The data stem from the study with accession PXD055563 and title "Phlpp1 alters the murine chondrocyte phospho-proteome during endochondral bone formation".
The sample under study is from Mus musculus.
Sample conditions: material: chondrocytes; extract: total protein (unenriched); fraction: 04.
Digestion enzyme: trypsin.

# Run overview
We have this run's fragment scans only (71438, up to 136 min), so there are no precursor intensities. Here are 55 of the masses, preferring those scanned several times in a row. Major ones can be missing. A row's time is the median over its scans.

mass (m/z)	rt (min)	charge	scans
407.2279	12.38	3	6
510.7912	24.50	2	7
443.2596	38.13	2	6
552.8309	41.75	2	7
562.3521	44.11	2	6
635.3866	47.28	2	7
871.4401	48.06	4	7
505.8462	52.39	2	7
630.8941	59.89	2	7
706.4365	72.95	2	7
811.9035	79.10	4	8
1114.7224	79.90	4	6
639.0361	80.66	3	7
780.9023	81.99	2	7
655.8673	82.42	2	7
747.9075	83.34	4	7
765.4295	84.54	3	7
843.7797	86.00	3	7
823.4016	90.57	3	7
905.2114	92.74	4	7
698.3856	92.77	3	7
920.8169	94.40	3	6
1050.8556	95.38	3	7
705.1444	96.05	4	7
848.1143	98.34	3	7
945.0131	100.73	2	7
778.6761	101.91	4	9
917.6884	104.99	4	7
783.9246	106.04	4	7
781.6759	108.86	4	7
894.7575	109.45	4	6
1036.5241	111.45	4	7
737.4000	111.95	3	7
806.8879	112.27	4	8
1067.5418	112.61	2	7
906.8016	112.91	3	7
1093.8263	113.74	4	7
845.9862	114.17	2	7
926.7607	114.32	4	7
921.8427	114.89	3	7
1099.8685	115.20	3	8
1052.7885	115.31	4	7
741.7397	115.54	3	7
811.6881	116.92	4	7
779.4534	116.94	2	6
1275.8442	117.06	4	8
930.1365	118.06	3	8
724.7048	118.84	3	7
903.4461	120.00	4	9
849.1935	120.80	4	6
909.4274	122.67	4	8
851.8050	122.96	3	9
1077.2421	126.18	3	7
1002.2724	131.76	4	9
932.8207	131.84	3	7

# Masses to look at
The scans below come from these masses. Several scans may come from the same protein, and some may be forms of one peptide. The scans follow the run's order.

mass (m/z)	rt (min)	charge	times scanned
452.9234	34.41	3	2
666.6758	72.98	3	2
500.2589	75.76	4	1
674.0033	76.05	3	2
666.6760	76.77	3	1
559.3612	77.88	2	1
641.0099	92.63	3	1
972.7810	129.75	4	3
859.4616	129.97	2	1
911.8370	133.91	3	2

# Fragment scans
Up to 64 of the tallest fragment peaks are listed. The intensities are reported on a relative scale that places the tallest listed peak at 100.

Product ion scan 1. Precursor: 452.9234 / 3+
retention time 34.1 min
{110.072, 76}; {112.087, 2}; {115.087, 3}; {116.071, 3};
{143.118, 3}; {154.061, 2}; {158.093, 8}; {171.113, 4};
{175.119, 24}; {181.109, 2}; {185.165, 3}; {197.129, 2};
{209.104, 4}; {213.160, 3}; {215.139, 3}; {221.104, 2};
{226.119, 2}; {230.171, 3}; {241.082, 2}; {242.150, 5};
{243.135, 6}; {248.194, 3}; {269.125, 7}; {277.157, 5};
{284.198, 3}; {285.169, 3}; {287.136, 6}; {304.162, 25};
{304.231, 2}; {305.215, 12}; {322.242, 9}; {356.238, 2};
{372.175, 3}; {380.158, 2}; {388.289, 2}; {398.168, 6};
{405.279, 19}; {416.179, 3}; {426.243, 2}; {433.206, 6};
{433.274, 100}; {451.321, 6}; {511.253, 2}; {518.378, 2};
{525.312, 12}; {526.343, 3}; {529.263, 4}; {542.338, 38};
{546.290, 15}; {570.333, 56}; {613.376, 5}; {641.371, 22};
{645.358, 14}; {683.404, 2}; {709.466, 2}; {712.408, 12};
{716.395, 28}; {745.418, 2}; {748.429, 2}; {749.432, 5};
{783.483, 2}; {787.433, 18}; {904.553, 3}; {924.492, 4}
Matched peaks:
433.27 → b1
110.07 → H immonium
570.33 → b2
542.34 → a2
716.40 → y6
304.16 → y2
175.12 → y1
641.37 → b3
405.28 → a1
787.43 → y7
546.29 → y4
645.36 → y5
712.41 → b4
305.22 → tag ion
158.09 → y1-NH3
287.14 → y2-NH3
243.14 → internal LE
433.21 → y3
277.16 → b2-NH3++
613.38 → a3
242.15 → internal AAV
924.49 → y8
529.26 → y4-NH3
171.11 → internal AV
209.10 → internal HA
185.17 → internal VL-CO
215.14 → internal LE-CO
143.12 → internal AV-CO
284.20 → internal AVL
213.16 → internal VL
416.18 → y3-NH3
372.18 → internal LEE
181.11 → internal HA-CO
112.09 → R-NH3 immonium
Top candidate: [+304.2071]-QHAAVLEER - 99%
From: Bifunctional 3'-phosphoadenosine 5'-phosphosulfate synthase 2 (Papss2, O88428)

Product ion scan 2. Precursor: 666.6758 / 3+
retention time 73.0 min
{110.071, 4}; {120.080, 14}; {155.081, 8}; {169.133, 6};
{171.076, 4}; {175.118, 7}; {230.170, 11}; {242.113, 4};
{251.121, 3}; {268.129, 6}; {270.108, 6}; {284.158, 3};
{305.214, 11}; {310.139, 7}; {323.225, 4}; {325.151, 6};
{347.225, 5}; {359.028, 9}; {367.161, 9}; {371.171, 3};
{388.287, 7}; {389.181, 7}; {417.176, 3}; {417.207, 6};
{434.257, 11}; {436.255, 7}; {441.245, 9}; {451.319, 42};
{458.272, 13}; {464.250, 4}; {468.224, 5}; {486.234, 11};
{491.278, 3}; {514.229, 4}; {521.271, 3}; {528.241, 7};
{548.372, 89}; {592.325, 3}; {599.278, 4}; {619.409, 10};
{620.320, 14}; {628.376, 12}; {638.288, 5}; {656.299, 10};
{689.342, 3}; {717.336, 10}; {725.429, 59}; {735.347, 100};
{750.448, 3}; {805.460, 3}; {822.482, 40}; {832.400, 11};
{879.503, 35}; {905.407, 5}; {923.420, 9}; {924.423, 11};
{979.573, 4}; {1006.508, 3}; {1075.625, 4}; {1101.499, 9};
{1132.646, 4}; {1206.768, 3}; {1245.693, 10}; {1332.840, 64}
Matched peaks:
735.35 → b4
548.37 → y2
451.32 → y1
620.32 → b3
120.08 → F immonium
305.21 → tag ion
832.40 → b5
434.26 → b1
619.41 → y3
717.34 → b4-H2O
1101.50 → b8
367.16 → internal PPDG
310.14 → internal DPP
270.11 → internal PDG
514.23 → internal PPDGF
491.28 → b2
750.45 → y4
592.33 → a3
417.18 → internal PDGF
Top candidate: [+304.2071]-EGEDPPDGFMAPK[+304.2071] - 99%
From: Bifunctional 3'-phosphoadenosine 5'-phosphosulfate synthase 2 (Papss2, O88428)

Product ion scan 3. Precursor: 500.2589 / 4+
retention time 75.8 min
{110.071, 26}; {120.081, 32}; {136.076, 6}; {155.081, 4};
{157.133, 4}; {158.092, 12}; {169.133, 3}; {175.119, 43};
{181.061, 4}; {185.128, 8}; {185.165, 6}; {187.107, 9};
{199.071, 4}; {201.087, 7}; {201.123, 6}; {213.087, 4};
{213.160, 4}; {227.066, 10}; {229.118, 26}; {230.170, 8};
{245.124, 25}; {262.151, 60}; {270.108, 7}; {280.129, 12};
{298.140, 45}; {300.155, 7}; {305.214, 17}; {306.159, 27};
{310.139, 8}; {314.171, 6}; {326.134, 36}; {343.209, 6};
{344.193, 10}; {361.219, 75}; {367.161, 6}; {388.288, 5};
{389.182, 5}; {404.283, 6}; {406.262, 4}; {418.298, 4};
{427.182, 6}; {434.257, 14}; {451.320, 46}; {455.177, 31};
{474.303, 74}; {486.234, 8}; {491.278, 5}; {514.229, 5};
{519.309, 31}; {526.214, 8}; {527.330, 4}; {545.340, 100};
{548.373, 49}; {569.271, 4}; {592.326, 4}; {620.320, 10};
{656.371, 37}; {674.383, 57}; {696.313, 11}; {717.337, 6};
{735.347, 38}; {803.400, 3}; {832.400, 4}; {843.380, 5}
The same neutral mass as scan 2, at another charge, but 3 min later. The peaks in common include scan 2's b1, b2, b3, b4, b5, y1 and y2.
Matched peaks:
548.37 → y2
451.32 → y1
735.35 → b4
120.08 → F immonium
305.21 → tag ion
434.26 → b1
620.32 → b3
717.34 → b4-H2O
491.28 → b2
832.40 → b5
406.26 → a1
592.33 → a3
Top candidate: [+304.2071]-EGEDPPDGFMAPK[+304.2071] - 99%
From: Bifunctional 3'-phosphoadenosine 5'-phosphosulfate synthase 2 (Papss2, O88428)

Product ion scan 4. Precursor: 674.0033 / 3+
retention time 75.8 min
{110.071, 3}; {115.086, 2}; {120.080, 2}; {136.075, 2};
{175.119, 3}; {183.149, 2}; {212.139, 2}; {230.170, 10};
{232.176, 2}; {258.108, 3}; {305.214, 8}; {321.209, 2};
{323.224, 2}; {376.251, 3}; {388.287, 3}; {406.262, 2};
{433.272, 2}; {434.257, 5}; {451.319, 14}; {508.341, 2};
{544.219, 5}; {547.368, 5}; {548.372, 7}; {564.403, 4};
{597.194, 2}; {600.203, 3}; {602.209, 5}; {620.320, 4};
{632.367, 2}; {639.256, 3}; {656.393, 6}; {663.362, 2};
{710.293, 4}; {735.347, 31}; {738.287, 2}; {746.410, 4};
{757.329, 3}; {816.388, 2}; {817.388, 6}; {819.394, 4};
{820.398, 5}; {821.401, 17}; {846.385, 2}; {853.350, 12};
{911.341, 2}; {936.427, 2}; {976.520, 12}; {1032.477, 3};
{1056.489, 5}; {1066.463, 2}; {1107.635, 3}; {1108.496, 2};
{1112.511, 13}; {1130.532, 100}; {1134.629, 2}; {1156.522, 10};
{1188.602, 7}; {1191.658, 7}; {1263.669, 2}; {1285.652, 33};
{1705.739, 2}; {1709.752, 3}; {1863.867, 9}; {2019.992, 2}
Relative to scan 3, the neutral mass is about 21.98 Da heavier. The peaks in common include that scan's b1, b3, b4, y1 and y2.
Matched peaks:
1285.65 → y9
735.35 → b4
451.32 → y1
305.21 → tag ion
548.37 → y2
1188.60 → y8
434.26 → b1
620.32 → b3
120.08 → F immonium
1066.46 → b7
2019.99 → parent
406.26 → a1
Top candidate: [+304.2071]-EGEDPPDGFMAPK[+304.2071] with a sodium ion in place of a proton (+21.982 Da); the site is not settled - 90%
From: Bifunctional 3'-phosphoadenosine 5'-phosphosulfate synthase 2 (Papss2, O88428)

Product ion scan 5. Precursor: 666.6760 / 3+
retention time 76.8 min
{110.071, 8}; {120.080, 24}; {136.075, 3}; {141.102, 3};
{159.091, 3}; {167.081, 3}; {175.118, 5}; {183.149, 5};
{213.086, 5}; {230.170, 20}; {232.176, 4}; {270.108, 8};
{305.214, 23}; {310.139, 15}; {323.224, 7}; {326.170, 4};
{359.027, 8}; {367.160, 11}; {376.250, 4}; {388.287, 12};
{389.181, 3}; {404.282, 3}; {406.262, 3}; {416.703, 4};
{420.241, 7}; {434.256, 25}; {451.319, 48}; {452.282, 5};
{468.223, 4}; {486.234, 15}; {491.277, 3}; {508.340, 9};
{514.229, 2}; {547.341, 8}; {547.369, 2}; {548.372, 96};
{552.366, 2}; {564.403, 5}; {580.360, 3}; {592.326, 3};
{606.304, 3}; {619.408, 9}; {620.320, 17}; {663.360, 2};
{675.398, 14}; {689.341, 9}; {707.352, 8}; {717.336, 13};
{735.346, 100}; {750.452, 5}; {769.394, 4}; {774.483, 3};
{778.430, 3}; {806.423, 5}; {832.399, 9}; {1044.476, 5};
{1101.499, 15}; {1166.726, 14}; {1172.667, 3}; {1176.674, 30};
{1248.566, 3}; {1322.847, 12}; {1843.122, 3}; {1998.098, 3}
The same neutral mass as scan 3, in a different charge state. Recurring here: that scan's b1, b2, b3, b4, b5, y1 and y2.
Matched peaks:
735.35 → b4
548.37 → y2
451.32 → y1
434.26 → b1
120.08 → F immonium
305.21 → tag ion
620.32 → b3
1101.50 → b8
310.14 → internal DPP
717.34 → b4-H2O
367.16 → internal PPDG
619.41 → y3
832.40 → b5
270.11 → internal PDG
707.35 → a4
1044.48 → b7
750.45 → y4
213.09 → internal DP
592.33 → a3
406.26 → a1
491.28 → b2
1248.57 → b9
514.23 → internal PPDGF
Top candidate: [+304.2071]-EGEDPPDGFMAPK[+304.2071] - 99%
From: Bifunctional 3'-phosphoadenosine 5'-phosphosulfate synthase 2 (Papss2, O88428)

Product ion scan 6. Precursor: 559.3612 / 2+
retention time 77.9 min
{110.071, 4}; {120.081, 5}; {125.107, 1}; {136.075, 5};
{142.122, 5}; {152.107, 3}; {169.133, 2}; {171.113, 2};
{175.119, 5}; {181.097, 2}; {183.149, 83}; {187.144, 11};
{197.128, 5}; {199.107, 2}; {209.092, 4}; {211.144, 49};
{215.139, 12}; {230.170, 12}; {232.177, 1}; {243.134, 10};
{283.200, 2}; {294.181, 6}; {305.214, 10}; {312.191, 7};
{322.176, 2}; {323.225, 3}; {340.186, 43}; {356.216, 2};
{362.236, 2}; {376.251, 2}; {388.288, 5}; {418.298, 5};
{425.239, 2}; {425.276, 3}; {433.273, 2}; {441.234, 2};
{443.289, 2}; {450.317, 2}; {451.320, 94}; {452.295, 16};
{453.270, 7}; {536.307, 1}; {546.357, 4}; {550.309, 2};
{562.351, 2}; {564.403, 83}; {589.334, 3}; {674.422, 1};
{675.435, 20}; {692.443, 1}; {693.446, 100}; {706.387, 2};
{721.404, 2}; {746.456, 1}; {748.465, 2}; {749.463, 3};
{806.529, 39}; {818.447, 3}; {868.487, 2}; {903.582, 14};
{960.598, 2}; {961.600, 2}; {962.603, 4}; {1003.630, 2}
Matched peaks:
693.45 → y3
451.32 → y1
564.40 → y2
183.15 → internal PL-CO
211.14 → internal PL
340.19 → internal PLE
806.53 → y4
675.44 → y3-H2O
452.30 → y5++
903.58 → y5
215.14 → b2
187.14 → a2
243.13 → internal LE
305.21 → tag ion
453.27 → internal PLEL
312.19 → b3
294.18 → b3-H2O
197.13 → b2-H2O
425.28 → b4
322.18 → internal PLE-H2O
441.23 → internal TPLE
181.10 → internal TP-H2O
443.29 → y5-H2O++
199.11 → internal TP
356.22 → internal LEL
171.11 → internal TP-CO
536.31 → b5-H2O
Top candidate: LTPLELK[+304.2071] - 98%
From: Bifunctional 3'-phosphoadenosine 5'-phosphosulfate synthase 2 (Papss2, O88428) (or a close relative)

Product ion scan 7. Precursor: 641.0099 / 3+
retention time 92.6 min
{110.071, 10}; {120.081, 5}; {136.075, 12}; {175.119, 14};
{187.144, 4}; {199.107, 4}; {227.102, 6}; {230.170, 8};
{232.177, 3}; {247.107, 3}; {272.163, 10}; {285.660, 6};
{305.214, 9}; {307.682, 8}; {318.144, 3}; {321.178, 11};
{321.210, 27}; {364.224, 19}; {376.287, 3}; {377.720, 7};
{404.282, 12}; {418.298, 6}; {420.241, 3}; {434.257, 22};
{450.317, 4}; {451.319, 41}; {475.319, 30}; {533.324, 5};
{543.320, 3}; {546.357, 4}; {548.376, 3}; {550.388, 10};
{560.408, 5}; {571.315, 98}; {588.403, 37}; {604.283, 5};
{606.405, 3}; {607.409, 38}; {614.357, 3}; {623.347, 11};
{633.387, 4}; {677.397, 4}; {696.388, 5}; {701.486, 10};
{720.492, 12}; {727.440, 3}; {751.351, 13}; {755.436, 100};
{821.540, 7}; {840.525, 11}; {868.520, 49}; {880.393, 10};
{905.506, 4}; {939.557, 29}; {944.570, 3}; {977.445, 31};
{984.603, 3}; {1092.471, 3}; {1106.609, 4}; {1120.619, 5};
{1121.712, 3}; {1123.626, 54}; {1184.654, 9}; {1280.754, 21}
Matched peaks:
588.40 → b3
977.45 → y7
475.32 → b2
175.12 → y1
751.35 → y5
136.08 → Y immonium
404.28 → b1
110.07 → H immonium
701.49 → b4
880.39 → y6
305.21 → tag ion
604.28 → y4
120.08 → F immonium
560.41 → a3
376.29 → a1
1092.47 → y8
944.57 → b6
Top candidate: [+304.2071]-VALLQDPEFYEHR - 99%
From: Bifunctional 3'-phosphoadenosine 5'-phosphosulfate synthase 2 (Papss2, O88428)
Probable second peptide in the scan: [+304.2071]-EHALLAYTLGVK[+304.2071] [z=3] - y1 451.32, y2 550.39, b2 571.32, y3 607.41, y4 720.49, b4 755.44, y5 821.54, b5 868.52, b6 939.56, y6 984.60

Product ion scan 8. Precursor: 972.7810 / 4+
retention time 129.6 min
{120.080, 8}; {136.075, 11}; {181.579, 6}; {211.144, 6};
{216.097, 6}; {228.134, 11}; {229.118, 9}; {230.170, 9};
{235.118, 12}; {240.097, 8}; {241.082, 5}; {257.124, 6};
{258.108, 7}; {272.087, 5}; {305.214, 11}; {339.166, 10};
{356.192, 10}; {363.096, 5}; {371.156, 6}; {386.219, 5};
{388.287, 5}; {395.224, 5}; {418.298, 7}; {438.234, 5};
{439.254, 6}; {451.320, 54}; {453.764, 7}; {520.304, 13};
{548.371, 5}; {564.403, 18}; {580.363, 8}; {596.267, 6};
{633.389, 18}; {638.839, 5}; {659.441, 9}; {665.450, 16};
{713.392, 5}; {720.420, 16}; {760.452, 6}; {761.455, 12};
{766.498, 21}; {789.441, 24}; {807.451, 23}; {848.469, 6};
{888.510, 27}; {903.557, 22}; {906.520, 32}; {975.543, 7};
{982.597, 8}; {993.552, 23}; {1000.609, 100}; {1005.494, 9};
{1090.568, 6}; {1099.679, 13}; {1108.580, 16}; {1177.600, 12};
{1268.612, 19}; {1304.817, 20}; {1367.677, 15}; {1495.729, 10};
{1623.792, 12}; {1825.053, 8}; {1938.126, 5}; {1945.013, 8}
Matched peaks:
1000.61 → y6
451.32 → y1
906.52 → b6
888.51 → b6-H2O
789.44 → b5-H2O
807.45 → b5
993.55 → b7
903.56 → y5
766.50 → y4
1268.61 → b9
633.39 → b3
564.40 → y2
720.42 → b4
1108.58 → b8
665.45 → y3
1367.68 → b10
1099.68 → y7
520.30 → b2
235.12 → internal PH
1623.79 → b12
305.21 → tag ion
228.13 → internal NL
1495.73 → b11
356.19 → internal VQQ
229.12 → internal VE
240.10 → internal QE-H2O
982.60 → y6-H2O
1825.05 → y13
975.54 → b7-H2O
258.11 → internal QE
257.12 → internal QQ
1090.57 → b8-H2O
363.10 → internal SDC[+57.0215]
1938.13 → y14
Top candidate: [+304.2071]-TNLSSVSDC[+57.0215]VQQVVELLQEQNIVPHTTIK[+304.2071] - 99%
From: Bifunctional 3'-phosphoadenosine 5'-phosphosulfate synthase 2 (Papss2, O88428)

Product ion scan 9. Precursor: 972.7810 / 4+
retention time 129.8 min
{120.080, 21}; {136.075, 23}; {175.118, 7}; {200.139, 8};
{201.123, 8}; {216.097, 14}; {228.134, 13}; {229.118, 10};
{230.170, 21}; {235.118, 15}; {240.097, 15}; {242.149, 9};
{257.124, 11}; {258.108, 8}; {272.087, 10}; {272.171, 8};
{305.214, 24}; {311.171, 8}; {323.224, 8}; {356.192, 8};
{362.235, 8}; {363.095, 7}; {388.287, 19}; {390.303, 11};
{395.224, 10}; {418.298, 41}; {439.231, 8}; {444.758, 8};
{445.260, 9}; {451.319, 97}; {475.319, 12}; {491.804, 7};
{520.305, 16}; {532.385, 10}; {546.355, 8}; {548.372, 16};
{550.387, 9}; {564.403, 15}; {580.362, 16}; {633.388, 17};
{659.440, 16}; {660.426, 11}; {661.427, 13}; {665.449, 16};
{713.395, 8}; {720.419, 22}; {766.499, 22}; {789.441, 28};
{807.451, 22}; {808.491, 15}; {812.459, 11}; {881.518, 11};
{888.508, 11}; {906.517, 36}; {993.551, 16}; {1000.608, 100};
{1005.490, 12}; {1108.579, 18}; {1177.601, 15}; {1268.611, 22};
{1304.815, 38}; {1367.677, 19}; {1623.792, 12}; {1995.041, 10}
The same precursor as scan 8 and at about the same time. The peaks in common include that scan's b9, b10, b12, y1, y2, y3, y4 and y6.
Matched peaks:
1000.61 → y6
451.32 → y1
906.52 → b6
789.44 → b5-H2O
305.21 → tag ion
1268.61 → b9
720.42 → b4
807.45 → b5
766.50 → y4
1367.68 → b10
1108.58 → b8
633.39 → b3
665.45 → y3
520.31 → b2
993.55 → b7
564.40 → y2
235.12 → internal PH
240.10 → internal QE-H2O
228.13 → internal NL
1623.79 → b12
257.12 → internal QQ
888.51 → b6-H2O
229.12 → internal VE
242.15 → internal LQ
258.11 → internal QE
200.14 → internal NL-CO
356.19 → internal VQQ
201.12 → internal LS
363.10 → internal SDC[+57.0215]
491.80 → y6-H2O++
Top candidate: [+304.2071]-TNLSSVSDC[+57.0215]VQQVVELLQEQNIVPHTTIK[+304.2071] - 99%
From: Bifunctional 3'-phosphoadenosine 5'-phosphosulfate synthase 2 (Papss2, O88428)

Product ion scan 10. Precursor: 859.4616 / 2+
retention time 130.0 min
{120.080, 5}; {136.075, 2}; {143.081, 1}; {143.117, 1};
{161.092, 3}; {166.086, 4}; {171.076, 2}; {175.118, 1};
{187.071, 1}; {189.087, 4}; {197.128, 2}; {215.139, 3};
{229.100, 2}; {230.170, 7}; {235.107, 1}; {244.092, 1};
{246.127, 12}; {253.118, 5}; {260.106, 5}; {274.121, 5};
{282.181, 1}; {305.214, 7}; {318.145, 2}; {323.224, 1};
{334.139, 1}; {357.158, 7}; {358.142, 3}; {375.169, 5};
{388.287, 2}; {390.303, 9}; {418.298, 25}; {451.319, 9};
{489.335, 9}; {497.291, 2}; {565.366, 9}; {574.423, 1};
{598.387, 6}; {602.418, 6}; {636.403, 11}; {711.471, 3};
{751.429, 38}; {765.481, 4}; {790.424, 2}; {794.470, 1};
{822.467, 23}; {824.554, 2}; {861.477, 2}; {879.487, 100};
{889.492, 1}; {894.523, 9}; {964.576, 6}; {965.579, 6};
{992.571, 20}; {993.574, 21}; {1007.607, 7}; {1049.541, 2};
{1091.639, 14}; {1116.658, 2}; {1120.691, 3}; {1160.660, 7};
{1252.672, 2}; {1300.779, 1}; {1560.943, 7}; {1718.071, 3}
Matched peaks:
879.49 → b6
751.43 → b4
418.30 → b1
822.47 → b5
993.57 → b7 isotope
992.57 → b7
1091.64 → b8
246.13 → internal C[+57.0215]I-CO
636.40 → b3
565.37 → b2
390.30 → a1
357.16 → internal C[+57.0215]IT-H2O
305.21 → tag ion
965.58 → a7 isotope
964.58 → a7
253.12 → y2
375.17 → internal C[+57.0215]IT
274.12 → internal C[+57.0215]I
120.08 → F immonium
260.11 → internal VC[+57.0215]
189.09 → internal TS
166.09 → y1
161.09 → internal TS-CO
215.14 → internal IT
861.48 → b6-H2O
197.13 → internal IT-H2O
171.08 → internal TS-H2O
794.47 → a5
235.11 → y2-H2O
187.07 → internal AD
334.14 → internal FAD
244.09 → internal DAG
Top candidate: [+304.2071]-LFADAGLVC[+57.0215]ITSF - 99%
From: Bifunctional 3'-phosphoadenosine 5'-phosphosulfate synthase 2 (Papss2, O88428) (or a close relative)

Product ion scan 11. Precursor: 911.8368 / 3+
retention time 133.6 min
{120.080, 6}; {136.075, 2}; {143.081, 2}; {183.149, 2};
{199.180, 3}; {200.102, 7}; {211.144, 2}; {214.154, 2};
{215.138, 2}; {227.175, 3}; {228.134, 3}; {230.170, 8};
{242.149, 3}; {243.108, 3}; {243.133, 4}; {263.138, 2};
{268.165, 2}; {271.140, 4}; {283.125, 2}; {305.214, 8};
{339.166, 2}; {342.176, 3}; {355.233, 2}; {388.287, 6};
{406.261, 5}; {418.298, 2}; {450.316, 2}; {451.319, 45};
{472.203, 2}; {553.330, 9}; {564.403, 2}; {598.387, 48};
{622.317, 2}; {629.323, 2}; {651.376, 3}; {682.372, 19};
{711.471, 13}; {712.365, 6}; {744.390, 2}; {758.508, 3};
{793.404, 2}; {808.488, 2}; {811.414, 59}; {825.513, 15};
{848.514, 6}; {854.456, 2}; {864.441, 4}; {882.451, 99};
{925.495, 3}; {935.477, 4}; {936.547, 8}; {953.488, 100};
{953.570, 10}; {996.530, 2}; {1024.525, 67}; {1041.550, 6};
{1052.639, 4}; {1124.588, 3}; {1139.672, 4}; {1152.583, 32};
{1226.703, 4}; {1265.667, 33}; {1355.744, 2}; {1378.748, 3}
Matched peaks:
953.49 → b6
882.45 → b5
1024.53 → b7
811.41 → b4
598.39 → y2
451.32 → y1
1265.67 → b9
1152.58 → b8
682.37 → b3
825.51 → y4
711.47 → y3
953.57 → y5
553.33 → b2
936.55 → y5-NH3
305.21 → tag ion
200.10 → internal AQ
120.08 → F immonium
406.26 → b1
864.44 → b5-H2O
1226.70 → y8
1052.64 → y6
935.48 → b6-H2O
271.14 → internal AAQ
1139.67 → y7
243.13 → internal LE
1378.75 → b10
228.13 → internal VQ
243.11 → internal QN
227.18 → internal LL
199.18 → internal LL-CO
242.15 → internal QL
925.50 → a6
342.18 → internal VQN
1124.59 → a8
1355.74 → y9
143.08 → internal AA
808.49 → y4-NH3
214.15 → internal QL-CO
854.46 → a5
355.23 → internal QLL
996.53 → a7
215.14 → internal LE-CO
793.40 → b4-H2O
Top candidate: [+304.2071]-TFEEAAAQLLESSVQNLFK[+304.2071] - 99%
From: General transcription factor 3C polypeptide 4 (Gtf3c4, Q8BMQ2)

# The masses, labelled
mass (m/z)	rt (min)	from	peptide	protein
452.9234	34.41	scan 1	[+304.2071]-QHAAVLEER	Papss2
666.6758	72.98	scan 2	[+304.2071]-EGEDPPDGFMAPK[+304.2071]	Papss2
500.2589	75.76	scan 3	[+304.2071]-EGEDPPDGFMAPK[+304.2071]	Papss2
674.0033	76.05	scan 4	[+304.2071]-EGEDPPDGFMAPK[+304.2071] with a sodium ion in place of a proton (+21.982 Da); the site is not settled	Papss2
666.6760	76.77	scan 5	[+304.2071]-EGEDPPDGFMAPK[+304.2071]	Papss2
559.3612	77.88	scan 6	LTPLELK[+304.2071]	Papss2 (or a close relative)
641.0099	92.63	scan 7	[+304.2071]-VALLQDPEFYEHR	Papss2
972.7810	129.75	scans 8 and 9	[+304.2071]-TNLSSVSDC[+57.0215]VQQVVELLQEQNIVPHTTIK[+304.2071]	Papss2
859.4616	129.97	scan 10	[+304.2071]-LFADAGLVC[+57.0215]ITSF	Papss2 (or a close relative)
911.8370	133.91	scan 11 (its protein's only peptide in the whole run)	[+304.2071]-TFEEAAAQLLESSVQNLFK[+304.2071]	Gtf3c4 (rests on one peptide)

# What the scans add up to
- Scans 1, 2, 3, 4, 5, 6, 7, 8, 9 and 10: 6 peptides of Bifunctional 3'-phosphoadenosine 5'-phosphosulfate synthase 2 (Papss2, O88428). These scans cover residues 110-122, 195-223, 331-343, 394-400, 467-475 and 593-605 of its 621 residues. 2 of the peptides could also come from a close relative.